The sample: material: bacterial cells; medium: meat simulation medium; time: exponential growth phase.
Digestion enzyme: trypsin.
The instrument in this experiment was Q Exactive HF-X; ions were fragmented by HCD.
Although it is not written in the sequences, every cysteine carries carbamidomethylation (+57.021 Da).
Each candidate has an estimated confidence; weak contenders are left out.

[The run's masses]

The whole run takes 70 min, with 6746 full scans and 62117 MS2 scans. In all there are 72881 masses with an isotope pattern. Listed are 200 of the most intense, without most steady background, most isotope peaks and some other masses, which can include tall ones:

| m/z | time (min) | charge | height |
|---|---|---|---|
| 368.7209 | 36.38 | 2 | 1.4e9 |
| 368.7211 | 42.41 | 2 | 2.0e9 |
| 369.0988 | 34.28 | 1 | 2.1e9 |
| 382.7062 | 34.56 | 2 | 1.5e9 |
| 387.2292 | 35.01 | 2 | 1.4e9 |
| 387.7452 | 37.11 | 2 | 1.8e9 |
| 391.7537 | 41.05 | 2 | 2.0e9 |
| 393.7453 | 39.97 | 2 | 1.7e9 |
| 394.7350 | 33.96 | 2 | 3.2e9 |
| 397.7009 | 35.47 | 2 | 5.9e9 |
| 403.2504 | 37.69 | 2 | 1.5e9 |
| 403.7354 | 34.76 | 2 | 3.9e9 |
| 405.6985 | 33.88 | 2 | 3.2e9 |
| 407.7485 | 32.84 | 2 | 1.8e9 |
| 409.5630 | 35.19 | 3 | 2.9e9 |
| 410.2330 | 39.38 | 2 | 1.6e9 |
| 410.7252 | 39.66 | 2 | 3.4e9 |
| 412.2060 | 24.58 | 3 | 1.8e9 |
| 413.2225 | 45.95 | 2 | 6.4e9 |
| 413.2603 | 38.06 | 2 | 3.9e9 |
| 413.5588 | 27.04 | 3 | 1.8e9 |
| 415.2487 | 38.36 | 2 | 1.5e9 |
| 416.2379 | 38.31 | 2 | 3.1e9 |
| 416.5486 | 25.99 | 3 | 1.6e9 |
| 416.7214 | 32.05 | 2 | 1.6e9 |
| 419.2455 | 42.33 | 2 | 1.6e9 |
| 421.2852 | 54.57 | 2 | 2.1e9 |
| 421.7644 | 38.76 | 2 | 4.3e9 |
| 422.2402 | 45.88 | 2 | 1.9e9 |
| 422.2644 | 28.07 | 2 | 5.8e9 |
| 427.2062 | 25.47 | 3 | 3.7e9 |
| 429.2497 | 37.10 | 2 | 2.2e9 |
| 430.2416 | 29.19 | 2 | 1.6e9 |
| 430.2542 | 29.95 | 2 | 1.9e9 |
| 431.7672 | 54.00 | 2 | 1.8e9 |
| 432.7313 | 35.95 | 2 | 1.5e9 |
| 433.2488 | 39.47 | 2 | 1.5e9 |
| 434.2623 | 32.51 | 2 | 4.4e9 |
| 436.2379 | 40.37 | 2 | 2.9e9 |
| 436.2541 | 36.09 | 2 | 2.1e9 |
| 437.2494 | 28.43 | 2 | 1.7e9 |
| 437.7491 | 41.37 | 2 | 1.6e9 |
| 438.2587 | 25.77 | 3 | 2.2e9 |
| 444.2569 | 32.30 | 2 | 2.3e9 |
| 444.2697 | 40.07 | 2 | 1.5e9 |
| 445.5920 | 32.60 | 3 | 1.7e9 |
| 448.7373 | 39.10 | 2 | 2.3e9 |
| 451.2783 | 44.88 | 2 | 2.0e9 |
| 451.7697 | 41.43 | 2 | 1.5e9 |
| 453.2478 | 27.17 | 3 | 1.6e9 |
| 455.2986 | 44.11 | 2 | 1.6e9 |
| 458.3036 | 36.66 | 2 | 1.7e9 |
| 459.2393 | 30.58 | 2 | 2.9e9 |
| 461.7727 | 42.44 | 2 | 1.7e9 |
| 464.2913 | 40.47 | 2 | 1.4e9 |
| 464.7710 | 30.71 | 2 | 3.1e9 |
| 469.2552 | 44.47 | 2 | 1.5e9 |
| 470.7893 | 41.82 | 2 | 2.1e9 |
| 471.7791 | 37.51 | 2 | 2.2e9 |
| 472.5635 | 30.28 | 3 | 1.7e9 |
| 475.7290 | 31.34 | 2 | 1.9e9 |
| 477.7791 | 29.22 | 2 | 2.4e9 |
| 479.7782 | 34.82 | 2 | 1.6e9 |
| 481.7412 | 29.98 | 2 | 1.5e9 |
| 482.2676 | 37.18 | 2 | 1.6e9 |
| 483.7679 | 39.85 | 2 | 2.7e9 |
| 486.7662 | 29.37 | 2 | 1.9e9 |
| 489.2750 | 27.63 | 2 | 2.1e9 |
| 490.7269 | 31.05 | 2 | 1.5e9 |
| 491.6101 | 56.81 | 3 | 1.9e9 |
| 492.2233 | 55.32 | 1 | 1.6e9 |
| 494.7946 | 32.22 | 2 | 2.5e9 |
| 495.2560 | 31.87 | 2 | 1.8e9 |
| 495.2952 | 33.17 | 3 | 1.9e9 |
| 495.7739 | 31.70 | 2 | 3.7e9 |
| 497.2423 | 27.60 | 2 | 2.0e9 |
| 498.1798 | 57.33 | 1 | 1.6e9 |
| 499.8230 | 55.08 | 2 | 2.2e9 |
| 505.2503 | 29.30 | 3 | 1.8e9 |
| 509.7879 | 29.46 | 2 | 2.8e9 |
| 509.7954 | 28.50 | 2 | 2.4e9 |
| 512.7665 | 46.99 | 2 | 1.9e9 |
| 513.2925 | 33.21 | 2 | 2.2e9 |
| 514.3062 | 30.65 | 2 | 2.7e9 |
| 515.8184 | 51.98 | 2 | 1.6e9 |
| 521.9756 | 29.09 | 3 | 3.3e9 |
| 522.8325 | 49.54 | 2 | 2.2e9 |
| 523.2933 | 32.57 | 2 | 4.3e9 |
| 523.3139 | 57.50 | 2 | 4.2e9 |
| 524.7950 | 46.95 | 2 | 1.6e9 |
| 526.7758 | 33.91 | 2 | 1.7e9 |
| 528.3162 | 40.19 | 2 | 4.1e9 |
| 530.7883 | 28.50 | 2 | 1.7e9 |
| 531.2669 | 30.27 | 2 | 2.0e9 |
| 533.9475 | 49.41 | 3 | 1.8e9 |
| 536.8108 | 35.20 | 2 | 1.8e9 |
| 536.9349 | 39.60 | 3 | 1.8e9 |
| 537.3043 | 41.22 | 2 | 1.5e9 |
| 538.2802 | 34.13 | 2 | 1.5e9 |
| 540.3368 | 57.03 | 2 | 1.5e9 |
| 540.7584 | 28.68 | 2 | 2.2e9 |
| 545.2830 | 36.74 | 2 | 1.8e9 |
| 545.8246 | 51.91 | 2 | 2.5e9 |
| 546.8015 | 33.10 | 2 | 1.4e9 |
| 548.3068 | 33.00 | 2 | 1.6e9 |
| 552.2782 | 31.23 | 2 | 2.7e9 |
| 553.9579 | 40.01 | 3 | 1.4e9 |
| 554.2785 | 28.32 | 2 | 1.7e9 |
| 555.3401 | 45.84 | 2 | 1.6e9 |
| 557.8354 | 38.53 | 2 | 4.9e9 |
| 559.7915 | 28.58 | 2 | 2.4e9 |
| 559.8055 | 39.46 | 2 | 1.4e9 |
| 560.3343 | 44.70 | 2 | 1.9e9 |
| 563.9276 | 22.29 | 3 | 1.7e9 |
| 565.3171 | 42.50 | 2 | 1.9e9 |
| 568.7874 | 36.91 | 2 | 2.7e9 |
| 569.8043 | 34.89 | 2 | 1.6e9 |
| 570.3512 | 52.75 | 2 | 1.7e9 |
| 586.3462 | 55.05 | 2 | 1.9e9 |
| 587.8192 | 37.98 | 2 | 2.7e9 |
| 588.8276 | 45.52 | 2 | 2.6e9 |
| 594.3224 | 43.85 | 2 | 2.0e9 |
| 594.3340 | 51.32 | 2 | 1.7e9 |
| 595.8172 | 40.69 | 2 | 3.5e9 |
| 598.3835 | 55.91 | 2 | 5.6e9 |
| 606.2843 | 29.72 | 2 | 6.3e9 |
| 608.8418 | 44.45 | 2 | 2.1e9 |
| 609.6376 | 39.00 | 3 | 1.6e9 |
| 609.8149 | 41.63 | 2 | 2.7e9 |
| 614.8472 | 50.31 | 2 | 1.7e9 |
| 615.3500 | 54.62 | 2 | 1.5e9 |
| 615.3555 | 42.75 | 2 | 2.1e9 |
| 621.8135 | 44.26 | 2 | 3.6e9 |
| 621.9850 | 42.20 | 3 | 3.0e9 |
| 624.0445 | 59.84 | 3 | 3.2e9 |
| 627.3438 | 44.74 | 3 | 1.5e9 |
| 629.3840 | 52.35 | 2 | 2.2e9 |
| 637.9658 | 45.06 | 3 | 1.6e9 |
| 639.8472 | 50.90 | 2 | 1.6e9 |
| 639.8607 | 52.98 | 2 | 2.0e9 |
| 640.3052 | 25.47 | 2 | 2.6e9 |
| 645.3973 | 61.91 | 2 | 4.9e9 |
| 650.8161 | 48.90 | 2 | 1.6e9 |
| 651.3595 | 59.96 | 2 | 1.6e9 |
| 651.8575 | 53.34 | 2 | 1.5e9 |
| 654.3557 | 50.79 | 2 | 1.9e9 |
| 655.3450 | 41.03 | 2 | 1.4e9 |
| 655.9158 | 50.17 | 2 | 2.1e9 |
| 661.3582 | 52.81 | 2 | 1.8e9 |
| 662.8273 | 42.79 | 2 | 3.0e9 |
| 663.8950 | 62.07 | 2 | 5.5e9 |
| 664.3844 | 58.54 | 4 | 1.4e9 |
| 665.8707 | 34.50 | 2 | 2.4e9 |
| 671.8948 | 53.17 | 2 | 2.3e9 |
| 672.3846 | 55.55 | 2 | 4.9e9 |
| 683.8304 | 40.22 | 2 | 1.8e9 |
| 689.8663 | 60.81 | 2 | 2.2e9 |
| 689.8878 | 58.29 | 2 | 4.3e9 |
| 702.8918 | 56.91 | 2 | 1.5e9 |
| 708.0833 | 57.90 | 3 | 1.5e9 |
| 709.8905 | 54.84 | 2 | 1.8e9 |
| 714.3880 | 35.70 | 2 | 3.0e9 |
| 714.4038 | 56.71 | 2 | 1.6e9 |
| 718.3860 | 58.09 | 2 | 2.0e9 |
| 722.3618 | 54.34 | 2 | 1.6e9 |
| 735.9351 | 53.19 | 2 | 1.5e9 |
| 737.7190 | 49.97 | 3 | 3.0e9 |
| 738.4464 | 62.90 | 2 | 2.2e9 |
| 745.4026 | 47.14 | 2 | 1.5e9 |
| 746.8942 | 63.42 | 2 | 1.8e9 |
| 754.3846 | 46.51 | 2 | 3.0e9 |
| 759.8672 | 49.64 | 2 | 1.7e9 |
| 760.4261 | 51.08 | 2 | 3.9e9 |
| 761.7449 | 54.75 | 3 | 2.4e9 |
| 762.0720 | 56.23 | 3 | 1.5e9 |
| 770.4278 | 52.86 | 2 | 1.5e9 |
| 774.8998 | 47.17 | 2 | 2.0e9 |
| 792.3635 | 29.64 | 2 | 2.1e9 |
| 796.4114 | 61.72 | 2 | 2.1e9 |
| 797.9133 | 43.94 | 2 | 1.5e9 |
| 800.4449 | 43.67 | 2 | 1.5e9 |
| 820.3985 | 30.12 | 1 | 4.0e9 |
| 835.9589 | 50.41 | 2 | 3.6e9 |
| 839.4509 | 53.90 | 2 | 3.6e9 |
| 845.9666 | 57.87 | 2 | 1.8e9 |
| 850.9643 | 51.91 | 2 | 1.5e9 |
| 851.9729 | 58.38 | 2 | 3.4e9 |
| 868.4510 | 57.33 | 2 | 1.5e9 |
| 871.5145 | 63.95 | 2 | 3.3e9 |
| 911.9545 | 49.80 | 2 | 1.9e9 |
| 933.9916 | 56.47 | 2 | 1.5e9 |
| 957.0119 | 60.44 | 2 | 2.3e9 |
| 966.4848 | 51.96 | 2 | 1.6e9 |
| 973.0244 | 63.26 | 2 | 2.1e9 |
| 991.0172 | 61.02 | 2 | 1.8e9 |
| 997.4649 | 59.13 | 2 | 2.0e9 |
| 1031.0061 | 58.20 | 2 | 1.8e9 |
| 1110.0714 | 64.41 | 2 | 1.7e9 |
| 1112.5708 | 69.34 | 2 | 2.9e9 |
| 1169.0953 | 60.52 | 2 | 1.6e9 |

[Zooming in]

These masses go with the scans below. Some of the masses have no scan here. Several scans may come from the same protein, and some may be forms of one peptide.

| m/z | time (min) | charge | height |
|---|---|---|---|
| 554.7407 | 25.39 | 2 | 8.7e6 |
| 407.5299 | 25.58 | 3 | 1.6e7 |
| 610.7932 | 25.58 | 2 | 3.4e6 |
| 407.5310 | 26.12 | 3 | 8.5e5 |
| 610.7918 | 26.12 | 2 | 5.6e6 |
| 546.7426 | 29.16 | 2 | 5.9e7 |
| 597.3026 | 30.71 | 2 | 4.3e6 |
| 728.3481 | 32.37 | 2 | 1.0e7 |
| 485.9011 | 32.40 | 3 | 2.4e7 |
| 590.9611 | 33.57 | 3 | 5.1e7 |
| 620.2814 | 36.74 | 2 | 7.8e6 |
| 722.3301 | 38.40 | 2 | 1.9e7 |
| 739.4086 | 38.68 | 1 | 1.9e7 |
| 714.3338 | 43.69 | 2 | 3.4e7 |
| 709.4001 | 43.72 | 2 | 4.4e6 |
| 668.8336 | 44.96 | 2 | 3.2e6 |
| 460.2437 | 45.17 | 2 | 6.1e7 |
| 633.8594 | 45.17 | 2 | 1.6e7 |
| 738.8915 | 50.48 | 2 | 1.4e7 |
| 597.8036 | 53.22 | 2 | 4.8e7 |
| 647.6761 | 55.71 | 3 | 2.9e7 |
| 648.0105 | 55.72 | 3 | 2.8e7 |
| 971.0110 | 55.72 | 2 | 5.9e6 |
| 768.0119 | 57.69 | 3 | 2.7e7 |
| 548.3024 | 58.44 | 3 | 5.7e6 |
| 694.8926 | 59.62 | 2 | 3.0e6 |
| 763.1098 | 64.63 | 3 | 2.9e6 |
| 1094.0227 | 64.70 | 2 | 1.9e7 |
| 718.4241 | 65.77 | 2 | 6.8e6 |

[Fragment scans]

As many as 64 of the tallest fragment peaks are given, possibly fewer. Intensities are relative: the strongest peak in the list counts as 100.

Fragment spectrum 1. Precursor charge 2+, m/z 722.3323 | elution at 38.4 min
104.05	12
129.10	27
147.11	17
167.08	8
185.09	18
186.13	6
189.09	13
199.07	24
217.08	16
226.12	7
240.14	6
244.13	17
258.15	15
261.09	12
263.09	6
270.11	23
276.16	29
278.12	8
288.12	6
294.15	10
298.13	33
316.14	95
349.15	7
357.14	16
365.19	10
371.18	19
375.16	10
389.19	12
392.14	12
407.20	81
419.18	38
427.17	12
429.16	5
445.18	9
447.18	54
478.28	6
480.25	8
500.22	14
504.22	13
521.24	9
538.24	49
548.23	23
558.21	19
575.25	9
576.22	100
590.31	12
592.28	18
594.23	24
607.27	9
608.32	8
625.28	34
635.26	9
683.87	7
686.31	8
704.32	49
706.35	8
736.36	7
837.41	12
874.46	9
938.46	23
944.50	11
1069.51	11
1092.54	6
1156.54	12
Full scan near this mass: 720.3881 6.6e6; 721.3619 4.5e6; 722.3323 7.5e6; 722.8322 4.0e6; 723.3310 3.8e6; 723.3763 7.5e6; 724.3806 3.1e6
Suggested sequence: DTASMTTEELAM(+15.99)K [very high]
Protein: Oligoendopeptidase (CKN69_12740, A0A7Z8CXG3)
Fragment matches:
y1-H2O+ 129.10
b2-H2O+ 199.07
b3-H2O+ 270.11
y8+ 938.46
y1+ 147.11
b4-H2O+ 357.14
b2+ 217.08
a2+ 189.09
M immonium 104.05
y7+ 837.41
y10+ 1156.54
y9+ 1069.51
y3+ 365.19
y2+ 294.15
b4+ 375.16
y8-CH4SO+ 874.46
y6+ 736.36
y10-CH4SO+ 1092.54
b3+ 288.12
y4+ 478.28

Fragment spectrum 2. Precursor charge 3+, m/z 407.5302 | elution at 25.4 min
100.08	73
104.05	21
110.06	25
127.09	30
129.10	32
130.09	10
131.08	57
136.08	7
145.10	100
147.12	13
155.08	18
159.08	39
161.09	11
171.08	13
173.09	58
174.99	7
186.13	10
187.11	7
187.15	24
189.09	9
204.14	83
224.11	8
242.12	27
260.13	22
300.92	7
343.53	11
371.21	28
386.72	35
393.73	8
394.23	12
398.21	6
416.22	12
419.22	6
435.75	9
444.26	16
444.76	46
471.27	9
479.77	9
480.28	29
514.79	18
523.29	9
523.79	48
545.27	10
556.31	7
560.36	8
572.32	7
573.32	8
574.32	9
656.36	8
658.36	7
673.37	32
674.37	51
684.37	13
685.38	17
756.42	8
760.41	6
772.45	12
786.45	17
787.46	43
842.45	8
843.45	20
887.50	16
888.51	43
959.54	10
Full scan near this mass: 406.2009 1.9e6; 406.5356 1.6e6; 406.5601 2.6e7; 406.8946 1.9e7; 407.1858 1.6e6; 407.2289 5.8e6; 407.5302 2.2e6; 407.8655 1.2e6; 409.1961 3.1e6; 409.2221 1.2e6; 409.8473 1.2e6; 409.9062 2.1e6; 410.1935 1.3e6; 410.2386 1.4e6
Suggested sequence: MSDDPDSAVRK [high]
Protein: Oligoendopeptidase (CKN69_12740, A0A7Z8CXG3)
Fragment matches:
y7++ 386.72
M immonium 104.05
y1+ 147.12
y10++ 545.27
y1-NH3+ 130.09
y5+ 560.36
y6-NH3+ 658.36

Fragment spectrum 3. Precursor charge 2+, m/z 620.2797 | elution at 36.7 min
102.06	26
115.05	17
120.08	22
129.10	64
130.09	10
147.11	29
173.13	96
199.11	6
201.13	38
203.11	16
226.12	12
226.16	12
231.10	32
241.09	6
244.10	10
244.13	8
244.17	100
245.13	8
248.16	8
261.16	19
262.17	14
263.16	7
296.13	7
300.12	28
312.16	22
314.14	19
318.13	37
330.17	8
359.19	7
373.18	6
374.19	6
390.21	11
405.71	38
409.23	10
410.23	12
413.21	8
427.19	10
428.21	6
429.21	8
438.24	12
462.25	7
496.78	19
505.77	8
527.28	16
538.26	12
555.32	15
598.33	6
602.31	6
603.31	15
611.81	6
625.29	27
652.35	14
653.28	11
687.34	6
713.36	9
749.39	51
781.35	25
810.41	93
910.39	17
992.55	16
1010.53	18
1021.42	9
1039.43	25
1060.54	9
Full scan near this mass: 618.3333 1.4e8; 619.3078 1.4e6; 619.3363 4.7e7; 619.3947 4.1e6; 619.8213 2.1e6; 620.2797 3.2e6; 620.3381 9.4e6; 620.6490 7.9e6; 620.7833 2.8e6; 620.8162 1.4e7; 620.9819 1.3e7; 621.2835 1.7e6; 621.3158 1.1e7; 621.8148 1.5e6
Suggested sequence: SLEEGADFEDK [very high]
Protein: Oligoendopeptidase (CKN69_12740, A0A7Z8CXG3)
Fragment matches:
a2+ 173.13
y1-H2O+ 129.10
b2+ 201.13
y1+ 147.11
E immonium 102.06
y7+ 781.35
y9+ 1039.43
b3-H2O+ 312.16
F immonium 120.08
y8+ 910.39
y4+ 538.26
y5+ 653.28
y1-NH3+ 130.09
internal GAD 244.10
y9-H2O+ 1021.42
y2-H2O+ 244.13
b3+ 330.17
Probably mixed in: TESLPWHSAGR (2+, m/z 620.82): b2+ 231.10, b3+ 318.13, y4+ 390.21, y5+ 527.28, y6+ 713.36, y7+ 810.41, y9+ 1010.53

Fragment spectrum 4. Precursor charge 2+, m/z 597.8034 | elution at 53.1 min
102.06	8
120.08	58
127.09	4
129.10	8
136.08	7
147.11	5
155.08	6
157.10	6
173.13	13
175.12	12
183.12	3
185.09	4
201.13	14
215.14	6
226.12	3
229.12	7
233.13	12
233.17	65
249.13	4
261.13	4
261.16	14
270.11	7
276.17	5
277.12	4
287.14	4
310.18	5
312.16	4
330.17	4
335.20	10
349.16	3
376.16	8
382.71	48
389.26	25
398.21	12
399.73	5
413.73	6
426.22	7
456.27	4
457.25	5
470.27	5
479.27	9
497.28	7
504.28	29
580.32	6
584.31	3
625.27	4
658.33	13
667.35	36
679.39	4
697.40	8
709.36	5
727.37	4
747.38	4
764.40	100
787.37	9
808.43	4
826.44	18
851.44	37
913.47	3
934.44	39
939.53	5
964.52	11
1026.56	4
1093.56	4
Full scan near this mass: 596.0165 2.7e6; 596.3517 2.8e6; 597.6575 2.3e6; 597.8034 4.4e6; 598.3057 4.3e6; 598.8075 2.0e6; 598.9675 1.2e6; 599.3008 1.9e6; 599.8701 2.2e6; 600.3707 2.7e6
Suggested sequence: FIFESNFYK [very high]
Protein: Oligoendopeptidase (CKN69_12740, A0A7Z8CXG3)
Fragment matches:
a2+ 233.17
F immonium 120.08
y7+ 934.44
b2+ 261.16
y5+ 658.33
y6+ 787.37
y1-H2O+ 129.10
E immonium 102.06
Y immonium 136.08
y2+ 310.18
y3+ 457.25
y1+ 147.11
internal SNF 349.16

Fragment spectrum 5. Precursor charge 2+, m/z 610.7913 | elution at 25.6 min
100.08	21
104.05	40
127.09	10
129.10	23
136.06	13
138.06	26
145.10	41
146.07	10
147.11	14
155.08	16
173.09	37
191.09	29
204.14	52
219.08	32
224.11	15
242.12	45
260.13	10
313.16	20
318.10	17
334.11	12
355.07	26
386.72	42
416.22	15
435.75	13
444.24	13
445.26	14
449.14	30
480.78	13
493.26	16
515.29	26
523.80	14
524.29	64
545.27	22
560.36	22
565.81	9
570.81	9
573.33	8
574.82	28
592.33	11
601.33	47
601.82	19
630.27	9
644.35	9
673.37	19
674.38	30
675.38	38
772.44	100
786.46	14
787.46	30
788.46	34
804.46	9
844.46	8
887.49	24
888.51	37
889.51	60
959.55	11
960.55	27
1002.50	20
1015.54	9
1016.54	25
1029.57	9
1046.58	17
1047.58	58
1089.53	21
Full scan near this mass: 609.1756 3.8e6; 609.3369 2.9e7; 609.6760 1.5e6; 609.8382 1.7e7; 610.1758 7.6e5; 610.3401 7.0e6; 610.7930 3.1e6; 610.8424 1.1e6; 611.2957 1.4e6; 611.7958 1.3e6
Same neutral mass as scan 2, at another charge and at about the same time. The peaks in common include that scan's y1+, y5+, y7++ and y10++.
Suggested sequence: MSDDPDSAVRK [very high]
Protein: Oligoendopeptidase (CKN69_12740, A0A7Z8CXG3)
Fragment matches:
y7+ 772.44
y7++ 386.72
M immonium 104.05
y6+ 675.38
b2+ 219.08
b4+ 449.14
a2+ 191.09
y1-H2O+ 129.10
y5+ 560.36
y10++ 545.27
y10+ 1089.53
y9+ 1002.50
internal SDD 318.10
y1+ 147.11
y8++ 444.24
b3+ 334.11
Probably mixed in: ATSATLTRPDGK (2+, m/z 609.34): b2+ 173.09, y2+ 204.14, b3+ 260.13, y4+ 416.22, y6+ 673.37, y7+ 786.46

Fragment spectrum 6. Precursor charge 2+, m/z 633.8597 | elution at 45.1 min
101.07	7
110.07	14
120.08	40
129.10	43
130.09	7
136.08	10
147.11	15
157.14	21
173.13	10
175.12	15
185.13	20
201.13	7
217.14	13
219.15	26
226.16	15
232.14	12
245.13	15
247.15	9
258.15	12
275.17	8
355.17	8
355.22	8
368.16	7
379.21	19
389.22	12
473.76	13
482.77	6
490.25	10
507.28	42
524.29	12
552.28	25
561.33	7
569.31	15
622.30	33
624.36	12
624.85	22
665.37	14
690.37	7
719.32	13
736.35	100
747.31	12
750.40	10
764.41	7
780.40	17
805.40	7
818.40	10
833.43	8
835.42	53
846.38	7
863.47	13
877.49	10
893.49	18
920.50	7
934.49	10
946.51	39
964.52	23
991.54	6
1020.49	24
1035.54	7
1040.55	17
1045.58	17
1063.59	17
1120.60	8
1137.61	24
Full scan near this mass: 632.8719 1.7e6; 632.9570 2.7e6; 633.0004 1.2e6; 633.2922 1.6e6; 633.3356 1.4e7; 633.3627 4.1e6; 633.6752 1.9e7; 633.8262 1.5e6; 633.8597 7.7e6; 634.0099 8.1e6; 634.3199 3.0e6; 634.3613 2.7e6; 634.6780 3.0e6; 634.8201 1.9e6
Suggested sequence: KPFIDYLNQK isolated at M+1 [very high]
Protein: Oligoendopeptidase (CKN69_12740, A0A7Z8CXG3)
Fragment matches:
y1-H2O+ 129.10
F immonium 120.08
y9+ 1137.61
prec-NH3++ 624.85
y7+ 893.49
y6+ 780.40
y8+ 1040.55
y1+ 147.11
y9++ 569.31
b2+ 226.16
y5+ 665.37
y2-NH3+ 258.15
prec-H2O++ 624.36
y3+ 389.22
b7+ 877.49
Y immonium 136.08
y2+ 275.17
b3-H2O+ 355.22
Q immonium 101.07
y1-NH3+ 130.09
b6+ 764.41
b8+ 991.54

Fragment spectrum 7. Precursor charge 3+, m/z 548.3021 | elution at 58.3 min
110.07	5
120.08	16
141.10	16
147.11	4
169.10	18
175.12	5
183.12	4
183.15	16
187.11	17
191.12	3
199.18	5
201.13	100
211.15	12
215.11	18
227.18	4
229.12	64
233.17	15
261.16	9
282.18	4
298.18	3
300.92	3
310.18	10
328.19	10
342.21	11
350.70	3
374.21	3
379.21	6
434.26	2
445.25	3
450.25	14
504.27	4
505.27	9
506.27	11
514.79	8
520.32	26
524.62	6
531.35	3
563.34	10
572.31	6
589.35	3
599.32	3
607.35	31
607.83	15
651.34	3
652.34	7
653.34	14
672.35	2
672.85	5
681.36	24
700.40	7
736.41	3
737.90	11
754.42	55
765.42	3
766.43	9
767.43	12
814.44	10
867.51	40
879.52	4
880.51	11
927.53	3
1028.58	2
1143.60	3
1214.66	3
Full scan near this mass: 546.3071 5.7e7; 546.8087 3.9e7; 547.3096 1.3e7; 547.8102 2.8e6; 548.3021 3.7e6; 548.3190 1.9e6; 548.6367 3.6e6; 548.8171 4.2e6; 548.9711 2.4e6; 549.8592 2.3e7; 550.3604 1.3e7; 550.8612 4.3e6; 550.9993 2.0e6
Suggested sequence: APLFADTLNHLAGFR [very high]
Protein: Oligoendopeptidase (CKN69_12740, A0A7Z8CXG3)
Fragment matches:
y12++ 681.36
b2+ 169.10
a2+ 141.10
F immonium 120.08
y11++ 607.83
y4+ 450.25
y13++ 737.90
y5+ 563.34
y7+ 814.44
y9++ 514.79
y6+ 700.40
y14+++ 524.62
y3+ 379.21
y10++ 572.31
H immonium 110.07
y12-NH3++ 672.85
y1+ 175.12
b3+ 282.18
y6++ 350.70
y10+ 1143.60
y8+ 927.53
y9+ 1028.58
y12-H2O++ 672.35

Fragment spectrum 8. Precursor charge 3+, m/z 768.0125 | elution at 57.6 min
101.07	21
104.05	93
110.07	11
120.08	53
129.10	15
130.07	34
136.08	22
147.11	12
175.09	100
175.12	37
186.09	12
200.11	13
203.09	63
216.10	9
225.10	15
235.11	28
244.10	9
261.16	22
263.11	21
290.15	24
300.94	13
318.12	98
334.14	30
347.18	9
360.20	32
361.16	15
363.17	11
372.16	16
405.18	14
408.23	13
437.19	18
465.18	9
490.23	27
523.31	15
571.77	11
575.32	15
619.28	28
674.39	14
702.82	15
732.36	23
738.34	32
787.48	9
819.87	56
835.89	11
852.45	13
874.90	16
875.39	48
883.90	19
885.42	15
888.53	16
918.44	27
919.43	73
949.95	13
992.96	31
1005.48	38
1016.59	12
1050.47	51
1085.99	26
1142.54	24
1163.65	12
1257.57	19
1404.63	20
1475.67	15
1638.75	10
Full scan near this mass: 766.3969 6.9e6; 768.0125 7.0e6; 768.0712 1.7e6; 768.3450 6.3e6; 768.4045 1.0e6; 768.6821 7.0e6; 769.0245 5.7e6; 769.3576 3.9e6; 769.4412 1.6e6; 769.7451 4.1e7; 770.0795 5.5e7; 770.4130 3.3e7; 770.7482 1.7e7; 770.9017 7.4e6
Suggested sequence: MADFAQYAFDHSWIEAEDR [very high]
Protein: Oligoendopeptidase (CKN69_12740, A0A7Z8CXG3)
Fragment matches:
a2+ 175.09
b3+ 318.12
M immonium 104.05
y15++ 919.43
b2+ 203.09
y13++ 819.87
F immonium 120.08
y17++ 1050.47
y14-NH3++ 875.39
y8+ 1005.48
y1+ 175.12
y12++ 738.34
y16++ 992.96
internal ADF 334.14
y5+ 619.28
internal YA 235.11
y7+ 918.44
y4+ 490.23
y18++ 1085.99
y2+ 290.15
y9+ 1142.54
y6+ 732.36
Y immonium 136.08
internal DF 263.11
Q immonium 101.07
y11+ 1404.63
y10+ 1257.57
y14++ 883.90
a4+ 437.19
y14-H2O++ 874.90
y12+ 1475.67
internal HS 225.10
y11++ 702.82
internal ADFA 405.18
internal AQ 200.11
internal AQY 363.17
y9++ 571.77
H immonium 110.07
y13+ 1638.75
b4+ 465.18
internal FAQ 347.18

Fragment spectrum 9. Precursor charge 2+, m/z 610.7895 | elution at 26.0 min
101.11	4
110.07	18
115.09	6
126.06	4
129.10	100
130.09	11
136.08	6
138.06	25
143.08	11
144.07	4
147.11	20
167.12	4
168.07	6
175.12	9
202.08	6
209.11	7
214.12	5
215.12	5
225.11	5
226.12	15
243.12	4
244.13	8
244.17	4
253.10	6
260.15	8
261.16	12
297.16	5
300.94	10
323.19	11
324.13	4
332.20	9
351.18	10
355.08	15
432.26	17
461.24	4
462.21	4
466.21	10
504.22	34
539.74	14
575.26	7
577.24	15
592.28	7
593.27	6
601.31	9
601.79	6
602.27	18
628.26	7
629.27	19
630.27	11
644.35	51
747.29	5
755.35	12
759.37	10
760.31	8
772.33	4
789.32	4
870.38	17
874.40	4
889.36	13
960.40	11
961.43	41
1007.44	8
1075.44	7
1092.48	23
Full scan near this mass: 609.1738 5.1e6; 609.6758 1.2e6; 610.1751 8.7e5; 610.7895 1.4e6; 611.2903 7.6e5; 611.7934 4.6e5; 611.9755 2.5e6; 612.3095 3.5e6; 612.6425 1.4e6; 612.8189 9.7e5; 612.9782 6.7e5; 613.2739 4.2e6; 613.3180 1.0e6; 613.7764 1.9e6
Suggested sequence: KMSDDPDSAVR [very high]
Protein: Oligoendopeptidase (CKN69_12740, A0A7Z8CXG3)
Fragment matches:
y6+ 644.35
y9+ 961.43
y10+ 1092.48
y4+ 432.26
b5+ 577.24
y7+ 759.37
y1+ 175.12
b2+ 260.15
b4+ 462.21
y8+ 874.40
b7+ 789.32
b2-NH3+ 243.12
a1+ 101.11

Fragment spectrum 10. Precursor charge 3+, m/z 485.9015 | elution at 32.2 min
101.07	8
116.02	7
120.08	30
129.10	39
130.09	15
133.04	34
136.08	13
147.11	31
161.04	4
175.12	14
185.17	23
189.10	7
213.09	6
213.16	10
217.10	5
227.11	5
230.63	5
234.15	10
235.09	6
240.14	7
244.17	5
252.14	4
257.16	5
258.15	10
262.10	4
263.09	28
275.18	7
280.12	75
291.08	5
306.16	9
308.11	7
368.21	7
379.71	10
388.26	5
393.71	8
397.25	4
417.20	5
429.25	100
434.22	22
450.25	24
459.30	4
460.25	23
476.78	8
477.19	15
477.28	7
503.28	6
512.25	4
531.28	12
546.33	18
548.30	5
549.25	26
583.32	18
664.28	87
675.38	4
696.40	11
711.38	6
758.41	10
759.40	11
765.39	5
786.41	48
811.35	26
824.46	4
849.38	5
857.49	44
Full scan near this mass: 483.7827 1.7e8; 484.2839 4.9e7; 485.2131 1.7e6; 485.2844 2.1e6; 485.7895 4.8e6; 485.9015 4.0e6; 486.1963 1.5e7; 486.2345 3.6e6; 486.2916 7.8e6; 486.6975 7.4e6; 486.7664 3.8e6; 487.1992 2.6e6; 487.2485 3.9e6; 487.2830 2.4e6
Suggested sequence: RPGGYCTGFPESK [very high]
Protein: Oligoendopeptidase (CKN69_12740, A0A7Z8CXG3)
Fragment matches:
y1-H2O+ 129.10
C(cam) immonium 133.04
y1+ 147.11
F immonium 120.08
y4+ 460.25
y1-NH3+ 130.09
Y immonium 136.08
b5+ 531.28
y2+ 234.15
b4+ 368.21
a5+ 503.28
b8+ 849.38
y7+ 765.39
y4++ 230.63

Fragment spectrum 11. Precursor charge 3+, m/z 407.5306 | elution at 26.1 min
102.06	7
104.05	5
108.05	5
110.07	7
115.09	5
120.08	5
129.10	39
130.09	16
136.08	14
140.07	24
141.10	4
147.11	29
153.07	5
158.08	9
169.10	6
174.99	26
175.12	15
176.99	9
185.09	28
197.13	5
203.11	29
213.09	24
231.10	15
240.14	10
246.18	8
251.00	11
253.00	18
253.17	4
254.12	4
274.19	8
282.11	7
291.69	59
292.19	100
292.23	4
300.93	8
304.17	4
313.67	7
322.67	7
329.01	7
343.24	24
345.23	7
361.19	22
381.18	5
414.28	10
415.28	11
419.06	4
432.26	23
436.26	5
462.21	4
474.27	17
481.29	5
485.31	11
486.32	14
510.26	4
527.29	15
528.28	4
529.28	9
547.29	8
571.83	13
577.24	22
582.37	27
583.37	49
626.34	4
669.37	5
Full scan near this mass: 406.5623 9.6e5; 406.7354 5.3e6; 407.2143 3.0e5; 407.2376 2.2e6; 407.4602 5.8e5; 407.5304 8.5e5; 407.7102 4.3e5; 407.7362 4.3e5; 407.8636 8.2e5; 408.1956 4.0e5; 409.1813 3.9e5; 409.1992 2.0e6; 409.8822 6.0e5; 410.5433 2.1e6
The same neutral mass as scan 9, at another charge and at about the same time. Shared peaks include scan 9's b4+, b5+, y1+ and y4+.
Suggested sequence: KMSDDPDSAVR [high]
Protein: Oligoendopeptidase (CKN69_12740, A0A7Z8CXG3)
Fragment matches:
y4+ 432.26
b5+ 577.24
y1+ 175.12
y5-H2O+ 529.28
y2+ 274.19
y5+ 547.29
y6-H2O++ 313.67
y3+ 345.23
y6++ 322.67
M immonium 104.05
b4+ 462.21
y6-H2O+ 626.34

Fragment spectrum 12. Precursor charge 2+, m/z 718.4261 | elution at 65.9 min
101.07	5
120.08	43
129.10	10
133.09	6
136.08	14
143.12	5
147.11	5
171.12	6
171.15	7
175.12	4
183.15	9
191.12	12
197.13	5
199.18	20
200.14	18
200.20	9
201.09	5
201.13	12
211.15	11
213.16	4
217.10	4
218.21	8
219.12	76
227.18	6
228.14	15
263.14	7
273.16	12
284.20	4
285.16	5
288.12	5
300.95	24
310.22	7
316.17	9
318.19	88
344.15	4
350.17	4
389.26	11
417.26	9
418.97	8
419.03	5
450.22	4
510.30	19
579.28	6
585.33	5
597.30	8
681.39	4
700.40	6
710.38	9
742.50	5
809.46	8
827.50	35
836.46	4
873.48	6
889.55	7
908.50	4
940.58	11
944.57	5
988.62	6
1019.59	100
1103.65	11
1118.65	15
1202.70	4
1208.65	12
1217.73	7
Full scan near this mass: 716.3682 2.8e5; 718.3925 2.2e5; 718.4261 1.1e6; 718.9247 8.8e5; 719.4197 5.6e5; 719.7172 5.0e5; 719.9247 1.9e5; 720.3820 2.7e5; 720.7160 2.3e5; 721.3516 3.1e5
Suggested sequence: FAVVPLVLFTSDK [very high]
Protein: Divalent metal cation transporter MntH (mntH, A0A7Z8G402)
Fragment matches:
y9+ 1019.59
b3+ 318.19
b2+ 219.12
F immonium 120.08
y9++ 510.30
y10+ 1118.65
a2+ 191.12
internal PL 211.15
a4+ 389.26
y1-H2O+ 129.10
internal PL-CO 183.15
y6+ 710.38
b4+ 417.26
y5+ 597.30
y7+ 809.46
y11+ 1217.73
internal VPL 310.22
internal AV 171.12
y5-H2O+ 579.28
internal AV-CO 143.12
y1+ 147.11
internal VP 197.13
y4+ 450.22
internal LV 213.16

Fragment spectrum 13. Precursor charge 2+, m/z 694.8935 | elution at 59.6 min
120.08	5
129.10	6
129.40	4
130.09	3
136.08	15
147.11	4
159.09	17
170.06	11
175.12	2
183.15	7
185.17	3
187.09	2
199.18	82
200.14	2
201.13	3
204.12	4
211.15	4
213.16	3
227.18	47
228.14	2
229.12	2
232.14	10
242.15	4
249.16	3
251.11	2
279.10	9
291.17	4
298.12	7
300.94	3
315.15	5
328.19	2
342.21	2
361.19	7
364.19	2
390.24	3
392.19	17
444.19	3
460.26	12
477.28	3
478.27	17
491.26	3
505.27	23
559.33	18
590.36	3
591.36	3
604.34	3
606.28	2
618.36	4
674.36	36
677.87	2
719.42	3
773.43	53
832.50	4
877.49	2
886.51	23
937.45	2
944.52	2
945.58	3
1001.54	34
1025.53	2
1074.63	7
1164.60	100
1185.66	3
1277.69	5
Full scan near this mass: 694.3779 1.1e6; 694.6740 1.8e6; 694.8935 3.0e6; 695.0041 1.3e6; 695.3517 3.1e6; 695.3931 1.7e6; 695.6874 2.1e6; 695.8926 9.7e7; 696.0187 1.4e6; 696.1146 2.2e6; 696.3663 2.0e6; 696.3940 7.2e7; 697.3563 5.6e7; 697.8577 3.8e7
Suggested sequence: WQELLQIPSFK [high]
Protein: Oligoendopeptidase (CKN69_12740, A0A7Z8CXG3)
Fragment matches:
W immonium 159.09
y4+ 478.27
y4-H2O+ 460.26
y9+ 1074.63
b2-NH3+ 298.12
y1-H2O+ 129.10
F immonium 120.08
b2+ 315.15
y7+ 832.50
y1+ 147.11
y8+ 945.58
y5+ 591.36
y10-NH3+ 1185.66
b3+ 444.19
y6+ 719.42
y1-NH3+ 130.09
y3-NH3+ 364.19
Probably mixed in: IIYDIVDVVEGR (2+, m/z 695.89): y1+ 175.12, b2+ 227.18, y2+ 232.14, y3+ 361.19, b3+ 390.24, b4+ 505.27, y5+ 559.33, b5+ 618.36, y6+ 674.36, y7+ 773.43, y8+ 886.51, y9+ 1001.54, y10+ 1164.60, y11+ 1277.69

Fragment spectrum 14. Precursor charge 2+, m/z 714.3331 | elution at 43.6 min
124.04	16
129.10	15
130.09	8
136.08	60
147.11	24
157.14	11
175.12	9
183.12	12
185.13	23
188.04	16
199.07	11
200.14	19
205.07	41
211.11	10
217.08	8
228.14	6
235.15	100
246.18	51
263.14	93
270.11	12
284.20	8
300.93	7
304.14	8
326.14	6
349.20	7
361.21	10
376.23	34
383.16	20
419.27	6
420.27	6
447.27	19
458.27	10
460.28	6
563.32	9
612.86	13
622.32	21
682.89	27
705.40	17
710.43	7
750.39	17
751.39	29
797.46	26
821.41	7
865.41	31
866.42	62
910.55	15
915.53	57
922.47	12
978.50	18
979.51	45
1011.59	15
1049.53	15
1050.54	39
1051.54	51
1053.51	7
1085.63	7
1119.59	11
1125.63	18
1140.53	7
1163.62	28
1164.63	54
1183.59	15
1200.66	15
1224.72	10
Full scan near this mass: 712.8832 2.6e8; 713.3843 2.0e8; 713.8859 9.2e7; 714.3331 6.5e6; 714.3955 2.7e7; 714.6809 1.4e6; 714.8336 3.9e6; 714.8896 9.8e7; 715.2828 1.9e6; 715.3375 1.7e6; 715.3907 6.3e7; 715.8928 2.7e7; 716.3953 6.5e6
Against scan 1, this peptide measures about 16.00 Da lighter. The peaks in common include that scan's b2+ and y1+. Moved by the same mass: that scan's y3+ to 349.20, y7+ to 821.41, y8+ to 922.47, y9+ to 1053.51, y10+ to 1140.53.
Suggested sequence: DTASMTTEELAMK [high]
Protein: Oligoendopeptidase (CKN69_12740, A0A7Z8CXG3)
Fragment matches:
y1+ 147.11
y1-H2O+ 129.10
b3-H2O+ 270.11
y8+ 922.47
b2-H2O+ 199.07
y1-NH3+ 130.09
b2+ 217.08
y10+ 1140.53
y7+ 821.41
y3+ 349.20
y9+ 1053.51
Probably mixed in: YVLAIDQGTTSTR (2+, m/z 712.88): y1+ 175.12, b2+ 263.14, b3+ 376.23, b4+ 447.27, y6+ 622.32, y7+ 750.39, y8+ 865.41, y9+ 978.50, y10+ 1049.53

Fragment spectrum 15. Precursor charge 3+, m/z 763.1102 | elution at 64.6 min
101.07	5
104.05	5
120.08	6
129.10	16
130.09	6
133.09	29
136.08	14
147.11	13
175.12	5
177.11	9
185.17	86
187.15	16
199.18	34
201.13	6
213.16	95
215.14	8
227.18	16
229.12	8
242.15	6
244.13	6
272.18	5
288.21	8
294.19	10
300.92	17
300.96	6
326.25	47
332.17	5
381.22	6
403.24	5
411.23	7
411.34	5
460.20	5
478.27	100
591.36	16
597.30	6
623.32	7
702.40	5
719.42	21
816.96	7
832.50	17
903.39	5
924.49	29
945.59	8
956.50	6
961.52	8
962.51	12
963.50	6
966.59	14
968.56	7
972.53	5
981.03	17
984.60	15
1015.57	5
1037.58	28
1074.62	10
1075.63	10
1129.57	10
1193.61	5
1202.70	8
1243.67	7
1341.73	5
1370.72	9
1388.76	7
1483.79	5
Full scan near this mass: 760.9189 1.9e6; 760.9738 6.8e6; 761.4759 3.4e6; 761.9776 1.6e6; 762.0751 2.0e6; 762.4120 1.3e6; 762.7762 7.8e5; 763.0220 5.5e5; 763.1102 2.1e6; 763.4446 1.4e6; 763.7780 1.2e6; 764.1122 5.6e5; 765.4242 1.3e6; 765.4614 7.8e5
Suggested sequence: LVLISEDKWQELLQIPSFK isolated at M+1 [very high]
Protein: Oligoendopeptidase (CKN69_12740, A0A7Z8CXG3)
Fragment matches:
y4+ 478.27
b2+ 213.16
a2+ 185.17
b3+ 326.25
internal LI-CO 199.18
y15++ 924.49
y17++ 1037.58
y6+ 719.42
y16++ 981.03
y7+ 832.50
internal LI 227.18
y5+ 591.36
y1-H2O+ 129.10
y1+ 147.11
y2+ 294.19
y10+ 1202.70
y8+ 945.59
y11+ 1388.76
F immonium 120.08
internal LQ 242.15
y1-NH3+ 130.09
internal DK 244.13
internal IS 201.13
y3+ 381.22
b11+ 1341.73
Q immonium 101.07
y16-NH3++ 972.53
internal PSF 332.17

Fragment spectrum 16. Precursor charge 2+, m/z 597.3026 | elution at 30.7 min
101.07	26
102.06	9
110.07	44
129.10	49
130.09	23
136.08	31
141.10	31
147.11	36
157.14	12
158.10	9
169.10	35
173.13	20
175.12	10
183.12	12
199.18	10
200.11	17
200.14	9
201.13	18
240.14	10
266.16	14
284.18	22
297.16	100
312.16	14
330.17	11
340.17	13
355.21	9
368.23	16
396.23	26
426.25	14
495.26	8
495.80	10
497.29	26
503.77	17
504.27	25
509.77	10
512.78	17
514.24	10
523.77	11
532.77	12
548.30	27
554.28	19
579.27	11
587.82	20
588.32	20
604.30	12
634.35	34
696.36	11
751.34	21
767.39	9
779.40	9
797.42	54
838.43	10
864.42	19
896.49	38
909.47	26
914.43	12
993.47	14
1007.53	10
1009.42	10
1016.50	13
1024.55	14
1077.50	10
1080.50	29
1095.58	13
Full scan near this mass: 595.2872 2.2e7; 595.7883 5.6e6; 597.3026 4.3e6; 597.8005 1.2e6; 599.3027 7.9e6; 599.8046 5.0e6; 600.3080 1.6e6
Suggested sequence: ISELM(+15.99)EEAQK [high]
Protein: Oligoendopeptidase (CKN69_12740, A0A7Z8CXG3)
Fragment matches:
y1-H2O+ 129.10
y1+ 147.11
y9+ 1080.50
Q immonium 101.07
y1-NH3+ 130.09
y6+ 751.34
a2+ 173.13
y7+ 864.42
b2+ 201.13
b3-H2O+ 312.16
y8+ 993.47
y9-CH4SO+ 1016.50
b2-H2O+ 183.12
y5+ 604.30
b3+ 330.17
E immonium 102.06

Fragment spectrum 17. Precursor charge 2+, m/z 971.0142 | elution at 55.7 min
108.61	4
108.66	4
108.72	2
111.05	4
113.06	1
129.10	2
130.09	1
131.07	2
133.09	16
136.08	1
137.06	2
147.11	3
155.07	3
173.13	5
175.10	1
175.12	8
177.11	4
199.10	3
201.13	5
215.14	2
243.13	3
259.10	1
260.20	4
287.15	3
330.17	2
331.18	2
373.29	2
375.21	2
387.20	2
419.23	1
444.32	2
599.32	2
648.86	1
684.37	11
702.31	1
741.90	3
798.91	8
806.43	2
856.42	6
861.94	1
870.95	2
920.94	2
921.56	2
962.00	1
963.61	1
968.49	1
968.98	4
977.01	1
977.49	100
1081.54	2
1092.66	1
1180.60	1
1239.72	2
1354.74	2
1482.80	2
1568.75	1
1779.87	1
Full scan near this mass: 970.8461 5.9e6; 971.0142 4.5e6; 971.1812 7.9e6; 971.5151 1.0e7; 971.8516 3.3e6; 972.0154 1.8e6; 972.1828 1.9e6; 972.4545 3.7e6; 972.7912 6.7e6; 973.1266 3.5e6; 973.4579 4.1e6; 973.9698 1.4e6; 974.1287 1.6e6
Against scan 3, the neutral mass is about 701.47 Da heavier. Shared peaks include that scan's b2+, b3+ and y1+. Shifted by that mass: scan 3's y4+ to 1239.72 (y10+ here), y5+ to 1354.74 (y11+ here), y7+ to 1482.80 (y13+ here).
Suggested sequence: SLEEGADFEDKYIALLK [very high]
Protein: Oligoendopeptidase (CKN69_12740, A0A7Z8CXG3)
Fragment matches:
a2+ 173.13
b2+ 201.13
y2+ 260.20
y1+ 147.11
y13++ 741.90
y4+ 444.32
y15++ 870.95
b3+ 330.17
y1-H2O+ 129.10
y14++ 806.43
y13+ 1482.80
y11+ 1354.74
y3+ 373.29
y10+ 1239.72
y1-NH3+ 130.09
b14+ 1568.75
prec-H2O++ 962.00
y9+ 1092.66
Y immonium 136.08
y8+ 963.61
y15-H2O++ 861.94
b7+ 702.31

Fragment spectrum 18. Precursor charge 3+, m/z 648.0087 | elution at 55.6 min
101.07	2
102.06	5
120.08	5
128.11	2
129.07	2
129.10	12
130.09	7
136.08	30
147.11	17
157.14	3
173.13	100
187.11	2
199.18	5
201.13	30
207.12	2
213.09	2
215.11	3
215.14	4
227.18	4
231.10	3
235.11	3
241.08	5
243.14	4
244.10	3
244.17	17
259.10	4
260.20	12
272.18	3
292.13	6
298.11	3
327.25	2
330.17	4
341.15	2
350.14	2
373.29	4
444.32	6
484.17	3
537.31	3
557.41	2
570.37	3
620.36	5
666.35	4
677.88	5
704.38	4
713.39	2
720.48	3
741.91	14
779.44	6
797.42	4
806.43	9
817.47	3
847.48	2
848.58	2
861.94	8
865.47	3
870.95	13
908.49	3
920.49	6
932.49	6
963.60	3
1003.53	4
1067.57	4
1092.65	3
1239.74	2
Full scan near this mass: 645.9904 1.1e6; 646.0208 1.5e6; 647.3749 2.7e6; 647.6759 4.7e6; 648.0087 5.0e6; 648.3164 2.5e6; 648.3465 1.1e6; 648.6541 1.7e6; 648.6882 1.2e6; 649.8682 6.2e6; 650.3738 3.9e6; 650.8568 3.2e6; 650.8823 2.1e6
Suggested sequence: SLEEGADFEDKYIALLK isolated at M+1 [very high]
Protein: Oligoendopeptidase (CKN69_12740, A0A7Z8CXG3)
Fragment matches:
a2+ 173.13
b2+ 201.13
Y immonium 136.08
y1+ 147.11
y13++ 741.91
y15++ 870.95
y2+ 260.20
y1-H2O+ 129.10
y14++ 806.43
y15-H2O++ 861.94
y1-NH3+ 130.09
y4+ 444.32
E immonium 102.06
y10++ 620.36
internal LL-CO 199.18
y11++ 677.88
internal EE-H2O 241.08
F immonium 120.08
b3+ 330.17
internal LE 243.14
internal LE-CO 215.14
internal EE 259.10
y3+ 373.29
internal LL 227.18
y14-H2O++ 797.42
y8+ 963.60
internal GAD 244.10
internal EE-CO 231.10
y6+ 720.48
y9+ 1092.65
y5+ 557.41
y12++ 713.39
internal GA 129.07
internal GA-CO 101.07

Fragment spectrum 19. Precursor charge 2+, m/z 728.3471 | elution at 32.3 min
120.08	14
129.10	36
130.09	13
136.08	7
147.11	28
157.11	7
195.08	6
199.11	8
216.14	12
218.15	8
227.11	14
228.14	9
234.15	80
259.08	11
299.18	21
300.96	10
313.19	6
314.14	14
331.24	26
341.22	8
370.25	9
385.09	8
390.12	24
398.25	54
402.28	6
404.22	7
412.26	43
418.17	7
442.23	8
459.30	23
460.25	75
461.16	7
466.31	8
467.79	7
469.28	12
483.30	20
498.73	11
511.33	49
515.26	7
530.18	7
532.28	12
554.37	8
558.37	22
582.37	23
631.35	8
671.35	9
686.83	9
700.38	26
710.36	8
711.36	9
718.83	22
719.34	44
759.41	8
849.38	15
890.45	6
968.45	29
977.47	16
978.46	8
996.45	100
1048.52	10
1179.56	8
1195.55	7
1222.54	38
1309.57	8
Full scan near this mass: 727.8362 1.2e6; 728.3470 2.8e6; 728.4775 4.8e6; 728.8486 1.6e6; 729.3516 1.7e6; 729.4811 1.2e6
The same neutral mass as scan 10, in a different charge state and at about the same time. The peaks in common include scan 10's b8+, y1+, y2+ and y4+.
Suggested sequence: RPGGYCTGFPESK [high]
Protein: Oligoendopeptidase (CKN69_12740, A0A7Z8CXG3)
Fragment matches:
b9+ 996.45
y2+ 234.15
y4+ 460.25
prec-H2O++ 719.34
b11+ 1222.54
y1-H2O+ 129.10
a9+ 968.45
y1+ 147.11
b8+ 849.38
F immonium 120.08
y1-NH3+ 130.09
y2-H2O+ 216.14
b9++ 498.73
b12+ 1309.57
y4-H2O+ 442.23
Y immonium 136.08

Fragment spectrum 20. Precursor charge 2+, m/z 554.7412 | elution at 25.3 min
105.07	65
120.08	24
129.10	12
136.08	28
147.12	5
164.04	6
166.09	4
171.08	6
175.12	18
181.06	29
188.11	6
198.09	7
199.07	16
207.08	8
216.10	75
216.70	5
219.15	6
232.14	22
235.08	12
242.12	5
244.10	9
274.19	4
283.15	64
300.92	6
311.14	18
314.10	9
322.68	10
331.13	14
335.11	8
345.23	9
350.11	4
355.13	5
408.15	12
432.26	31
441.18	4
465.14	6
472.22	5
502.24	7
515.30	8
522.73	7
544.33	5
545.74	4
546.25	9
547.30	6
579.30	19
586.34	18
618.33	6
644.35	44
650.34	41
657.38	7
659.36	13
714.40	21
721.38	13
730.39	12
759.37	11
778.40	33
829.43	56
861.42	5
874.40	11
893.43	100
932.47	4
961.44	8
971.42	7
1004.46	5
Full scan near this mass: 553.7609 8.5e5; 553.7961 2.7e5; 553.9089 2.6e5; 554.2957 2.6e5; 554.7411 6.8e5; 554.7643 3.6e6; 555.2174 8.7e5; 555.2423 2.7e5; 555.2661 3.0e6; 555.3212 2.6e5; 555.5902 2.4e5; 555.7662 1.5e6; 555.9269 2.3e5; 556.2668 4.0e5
Relative to scan 9, the neutral mass is about 112.10 Da lighter. Recurring here: scan 9's y1+, y4+, y6+, y7+, y8+ and y9+. Shifted by that mass: that scan's b4+ to 350.11 (b3+ here), b5+ to 465.14 (b4+ here).
Suggested sequence: M(+15.99)SDDPDSAVR [very high]
Protein: Oligoendopeptidase (CKN69_12740, A0A7Z8CXG3)
Fragment matches:
y6+ 644.35
y4+ 432.26
y1+ 175.12
b2+ 235.08
y7+ 759.37
y8+ 874.40
y6++ 322.68
y3+ 345.23
y9+ 961.44
a2+ 207.08
y5+ 547.30
b4+ 465.14
b2-CH4SO+ 171.08
y9-H2O++ 472.22
b3+ 350.11
y2+ 274.19

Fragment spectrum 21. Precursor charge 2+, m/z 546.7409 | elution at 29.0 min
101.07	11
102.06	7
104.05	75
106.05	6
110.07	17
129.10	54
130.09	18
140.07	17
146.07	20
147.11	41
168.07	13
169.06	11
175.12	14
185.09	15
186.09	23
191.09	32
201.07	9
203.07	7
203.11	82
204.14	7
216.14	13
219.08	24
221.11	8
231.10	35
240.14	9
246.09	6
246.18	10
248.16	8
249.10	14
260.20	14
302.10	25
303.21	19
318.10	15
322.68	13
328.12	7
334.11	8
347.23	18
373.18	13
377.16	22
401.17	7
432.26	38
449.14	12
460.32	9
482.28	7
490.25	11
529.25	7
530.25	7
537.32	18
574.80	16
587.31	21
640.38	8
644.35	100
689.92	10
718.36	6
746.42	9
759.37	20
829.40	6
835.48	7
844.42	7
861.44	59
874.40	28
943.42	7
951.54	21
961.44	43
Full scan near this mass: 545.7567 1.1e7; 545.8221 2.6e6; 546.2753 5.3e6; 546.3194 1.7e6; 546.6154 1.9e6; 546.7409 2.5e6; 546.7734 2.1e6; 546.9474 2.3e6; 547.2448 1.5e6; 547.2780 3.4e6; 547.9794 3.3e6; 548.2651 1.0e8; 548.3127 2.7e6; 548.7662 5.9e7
Compared with scan 20, this peptide measures about 16.00 Da lighter. Shared peaks include that scan's y1+, y4+, y6+, y6++, y7+, y8+ and y9+. Moved by the same mass: that scan's b2+ to 219.08, b3+ to 334.11, b4+ to 449.14.
Suggested sequence: MSDDPDSAVR [very high]
Protein: Oligoendopeptidase (CKN69_12740, A0A7Z8CXG3)
Fragment matches:
y6+ 644.35
M immonium 104.05
y9+ 961.44
y4+ 432.26
a2+ 191.09
y8+ 874.40
b2+ 219.08
y7+ 759.37
internal SDD 318.10
y1+ 175.12
y6++ 322.68
internal DSAV 373.18
b4+ 449.14
b2-H2O+ 201.07
b3+ 334.11
internal DDP 328.12
y9-H2O+ 943.42

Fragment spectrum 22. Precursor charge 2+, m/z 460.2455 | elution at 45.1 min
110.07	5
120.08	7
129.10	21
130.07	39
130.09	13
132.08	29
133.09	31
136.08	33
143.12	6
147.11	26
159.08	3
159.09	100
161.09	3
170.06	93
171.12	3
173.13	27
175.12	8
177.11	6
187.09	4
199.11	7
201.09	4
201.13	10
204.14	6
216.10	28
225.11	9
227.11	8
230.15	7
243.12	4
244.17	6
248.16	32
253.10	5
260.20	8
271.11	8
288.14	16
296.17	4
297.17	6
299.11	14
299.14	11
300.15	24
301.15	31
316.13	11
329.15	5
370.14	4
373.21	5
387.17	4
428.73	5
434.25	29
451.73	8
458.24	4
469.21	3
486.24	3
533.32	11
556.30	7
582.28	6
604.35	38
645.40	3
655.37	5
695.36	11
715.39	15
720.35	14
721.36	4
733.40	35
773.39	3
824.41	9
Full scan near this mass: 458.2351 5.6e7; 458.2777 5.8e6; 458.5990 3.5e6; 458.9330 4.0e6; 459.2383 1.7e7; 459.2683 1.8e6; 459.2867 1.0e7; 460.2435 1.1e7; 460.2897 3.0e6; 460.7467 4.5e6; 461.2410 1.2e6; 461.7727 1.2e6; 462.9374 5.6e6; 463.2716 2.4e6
Suggested sequence: WEAVWTK [very high]
Protein: Oligoendopeptidase (CKN69_12740, A0A7Z8CXG3)
Fragment matches:
W immonium 159.09
y5+ 604.35
y6+ 733.40
y2+ 248.16
y3+ 434.25
y1+ 147.11
y1-H2O+ 129.10
a2+ 288.14
y6-H2O+ 715.39
y1-NH3+ 130.09
b2+ 316.13
y4+ 533.32
prec-NH3++ 451.73
y2-H2O+ 230.15
a4+ 458.24
b3+ 387.17
b4+ 486.24

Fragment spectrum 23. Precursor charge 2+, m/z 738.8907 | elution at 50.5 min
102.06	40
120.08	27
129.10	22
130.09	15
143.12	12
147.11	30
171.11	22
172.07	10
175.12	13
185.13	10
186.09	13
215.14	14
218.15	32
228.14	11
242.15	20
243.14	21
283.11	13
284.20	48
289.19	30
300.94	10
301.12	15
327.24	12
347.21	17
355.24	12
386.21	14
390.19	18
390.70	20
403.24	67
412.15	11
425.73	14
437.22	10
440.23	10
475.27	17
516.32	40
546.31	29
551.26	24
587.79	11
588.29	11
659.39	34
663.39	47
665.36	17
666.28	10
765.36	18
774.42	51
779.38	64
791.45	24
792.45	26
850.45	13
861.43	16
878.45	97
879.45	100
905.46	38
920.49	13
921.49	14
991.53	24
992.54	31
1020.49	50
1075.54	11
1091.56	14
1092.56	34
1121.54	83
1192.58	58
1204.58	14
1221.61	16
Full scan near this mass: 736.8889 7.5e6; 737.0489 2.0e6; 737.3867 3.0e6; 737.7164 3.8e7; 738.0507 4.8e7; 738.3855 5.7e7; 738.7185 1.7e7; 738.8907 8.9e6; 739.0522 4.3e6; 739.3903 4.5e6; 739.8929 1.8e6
Suggested sequence: LGIATDMDLAQATR isolated at M+1 [very high]
Protein: Divalent metal cation transporter MntH (mntH, A0A7Z8G402)
Fragment matches:
y10+ 1121.54
y11+ 1192.58
y7+ 774.42
y9+ 1020.49
b3+ 284.20
y8+ 905.46
y6+ 659.39
y5+ 546.31
b2+ 171.11
internal GIA 242.15
y3+ 347.21
y4+ 475.27
y1+ 175.12
a2+ 143.12
a4+ 327.24
b4+ 355.24
y11-H2O++ M+1 588.29
y11-H2O++ 587.79

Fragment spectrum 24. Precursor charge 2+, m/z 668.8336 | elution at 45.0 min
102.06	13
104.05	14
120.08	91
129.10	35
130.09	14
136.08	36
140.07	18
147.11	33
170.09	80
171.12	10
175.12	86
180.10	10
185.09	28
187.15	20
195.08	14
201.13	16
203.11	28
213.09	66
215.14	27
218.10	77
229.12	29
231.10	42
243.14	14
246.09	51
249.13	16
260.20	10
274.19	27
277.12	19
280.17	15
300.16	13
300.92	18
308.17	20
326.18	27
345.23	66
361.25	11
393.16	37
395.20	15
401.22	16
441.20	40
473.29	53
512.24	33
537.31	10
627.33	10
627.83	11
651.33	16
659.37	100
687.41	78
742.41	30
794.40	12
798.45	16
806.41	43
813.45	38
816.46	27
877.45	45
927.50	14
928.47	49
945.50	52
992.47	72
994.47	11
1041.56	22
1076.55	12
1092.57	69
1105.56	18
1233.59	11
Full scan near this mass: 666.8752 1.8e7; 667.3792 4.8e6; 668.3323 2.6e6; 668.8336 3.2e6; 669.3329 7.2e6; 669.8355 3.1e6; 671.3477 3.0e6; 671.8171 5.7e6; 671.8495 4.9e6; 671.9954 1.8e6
Suggested sequence: ETLDAM(+15.99)WQAVR isolated at M+1 [very high]
Protein: Oligoendopeptidase (CKN69_12740, A0A7Z8CXG3)
Fragment matches:
y5+ 659.37
y1+ 175.12
y8+ 992.47
y3+ 345.23
b2-H2O+ 213.09
y4+ 473.29
y8-CH4SO+ 928.47
y7+ 877.45
y6+ 806.41
b2+ 231.10
b4-H2O+ 441.20
y7-CH4SO+ 813.45
b5-H2O+ 512.24
y6-CH4SO+ 742.41
a2+ 203.11
y2+ 274.19
b3-H2O+ 326.18
y9-CH4SO+ 1041.56
y9+ 1105.56
y6-NH3++ 395.20
M immonium 104.05
internal LDA 300.16
a1+ 102.06

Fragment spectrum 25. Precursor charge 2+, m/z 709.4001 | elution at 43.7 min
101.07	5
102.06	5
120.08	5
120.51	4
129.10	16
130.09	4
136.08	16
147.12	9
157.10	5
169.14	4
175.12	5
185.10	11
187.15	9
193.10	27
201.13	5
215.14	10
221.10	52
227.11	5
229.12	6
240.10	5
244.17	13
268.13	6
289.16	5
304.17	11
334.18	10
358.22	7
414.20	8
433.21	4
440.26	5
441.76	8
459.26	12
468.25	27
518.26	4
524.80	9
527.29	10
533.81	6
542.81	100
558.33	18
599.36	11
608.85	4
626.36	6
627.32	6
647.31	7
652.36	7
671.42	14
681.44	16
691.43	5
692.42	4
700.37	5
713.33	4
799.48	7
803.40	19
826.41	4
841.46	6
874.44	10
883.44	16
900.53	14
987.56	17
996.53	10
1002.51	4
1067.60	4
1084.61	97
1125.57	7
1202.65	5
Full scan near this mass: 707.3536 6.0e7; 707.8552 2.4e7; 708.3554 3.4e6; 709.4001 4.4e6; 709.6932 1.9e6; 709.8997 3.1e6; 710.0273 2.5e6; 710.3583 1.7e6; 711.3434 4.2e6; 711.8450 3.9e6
Suggested sequence: GYIPSTQIVTNPK [very high]
Protein: Divalent metal cation transporter MntH (mntH, A0A7Z8G402)
Fragment matches:
y10++ 542.81
y10+ 1084.61
b2+ 221.10
a2+ 193.10
y5+ 558.33
y9+ 987.56
y1-H2O+ 129.10
Y immonium 136.08
y6+ 671.42
y8+ 900.53
y2+ 244.17
y4+ 459.26
y11++ 599.36
internal PS 185.10
b3+ 334.18
internal PSTQI 527.29
y1+ 147.12
internal PSTQ 414.20
y8-H2O++ 441.76
y3+ 358.22
y7+ 799.48
internal PSTQIV 626.36
y10-H2O++ 533.81
Q immonium 101.07
internal PS-CO 157.10
internal VT 201.13
y1-NH3+ 130.09

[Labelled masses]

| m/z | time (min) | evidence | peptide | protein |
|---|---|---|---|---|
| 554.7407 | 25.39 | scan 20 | M(+15.99)SDDPDSAVR | Oligoendopeptidase (A0A7Z8CXG3) |
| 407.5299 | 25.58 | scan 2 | MSDDPDSAVRK | Oligoendopeptidase (A0A7Z8CXG3) |
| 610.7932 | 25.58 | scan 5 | MSDDPDSAVRK | Oligoendopeptidase (A0A7Z8CXG3) |
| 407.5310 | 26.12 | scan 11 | KMSDDPDSAVR | Oligoendopeptidase (A0A7Z8CXG3) |
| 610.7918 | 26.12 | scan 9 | KMSDDPDSAVR | Oligoendopeptidase (A0A7Z8CXG3) |
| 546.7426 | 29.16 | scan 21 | MSDDPDSAVR | Oligoendopeptidase (A0A7Z8CXG3) |
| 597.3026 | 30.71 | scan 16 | ISELM(+15.99)EEAQK | Oligoendopeptidase (A0A7Z8CXG3) |
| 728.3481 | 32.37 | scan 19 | RPGGYCTGFPESK | Oligoendopeptidase (A0A7Z8CXG3) |
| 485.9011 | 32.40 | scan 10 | RPGGYCTGFPESK | Oligoendopeptidase (A0A7Z8CXG3) |
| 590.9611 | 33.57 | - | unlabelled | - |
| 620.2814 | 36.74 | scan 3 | SLEEGADFEDK | Oligoendopeptidase (A0A7Z8CXG3) |
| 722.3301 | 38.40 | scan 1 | DTASMTTEELAM(+15.99)K | Oligoendopeptidase (A0A7Z8CXG3) |
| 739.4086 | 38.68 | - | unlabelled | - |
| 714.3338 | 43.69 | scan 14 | DTASMTTEELAMK | Oligoendopeptidase (A0A7Z8CXG3) |
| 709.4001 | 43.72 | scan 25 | GYIPSTQIVTNPK | mntH |
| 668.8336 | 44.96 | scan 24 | ETLDAM(+15.99)WQAVR isolated at M+1 | Oligoendopeptidase (A0A7Z8CXG3) |
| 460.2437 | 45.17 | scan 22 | WEAVWTK | Oligoendopeptidase (A0A7Z8CXG3) |
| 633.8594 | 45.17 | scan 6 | KPFIDYLNQK isolated at M+1 | Oligoendopeptidase (A0A7Z8CXG3) |
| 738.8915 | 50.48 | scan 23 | LGIATDMDLAQATR isolated at M+1 | mntH |
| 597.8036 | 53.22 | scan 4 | FIFESNFYK | Oligoendopeptidase (A0A7Z8CXG3) |
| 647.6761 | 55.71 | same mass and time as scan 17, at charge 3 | SLEEGADFEDKYIALLK | Oligoendopeptidase (A0A7Z8CXG3) |
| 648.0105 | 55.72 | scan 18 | SLEEGADFEDKYIALLK isolated at M+1 | Oligoendopeptidase (A0A7Z8CXG3) |
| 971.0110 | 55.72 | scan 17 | SLEEGADFEDKYIALLK | Oligoendopeptidase (A0A7Z8CXG3) |
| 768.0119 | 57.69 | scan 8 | MADFAQYAFDHSWIEAEDR | Oligoendopeptidase (A0A7Z8CXG3) |
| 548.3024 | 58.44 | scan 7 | APLFADTLNHLAGFR | Oligoendopeptidase (A0A7Z8CXG3) |
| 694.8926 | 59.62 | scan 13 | WQELLQIPSFK | Oligoendopeptidase (A0A7Z8CXG3) |
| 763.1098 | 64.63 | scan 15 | LVLISEDKWQELLQIPSFK isolated at M+1 | Oligoendopeptidase (A0A7Z8CXG3) |
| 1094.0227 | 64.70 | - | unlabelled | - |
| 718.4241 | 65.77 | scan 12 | FAVVPLVLFTSDK | mntH |

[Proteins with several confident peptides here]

- Scans 1, 2, 3, 4, 5, 6, 7, 8, 9, 10, 11, 13, 14, 15, 16, 17, 18, 19, 20, 21, 22 and 24: 16 peptides of Oligoendopeptidase (CKN69_12740, A0A7Z8CXG3). These scans cover residues 114-132, 201-212, 218-224, 226-240, 265-275, 279-288, 336-354, 358-370, 463-471, 483-492 and 539-568 of its 601 residues.
- Scans 12, 23 and 25: 3 peptides of Divalent metal cation transporter MntH (mntH, A0A7Z8G402). These scans cover residues 95-108, 207-219 and 396-408 of its 450 residues.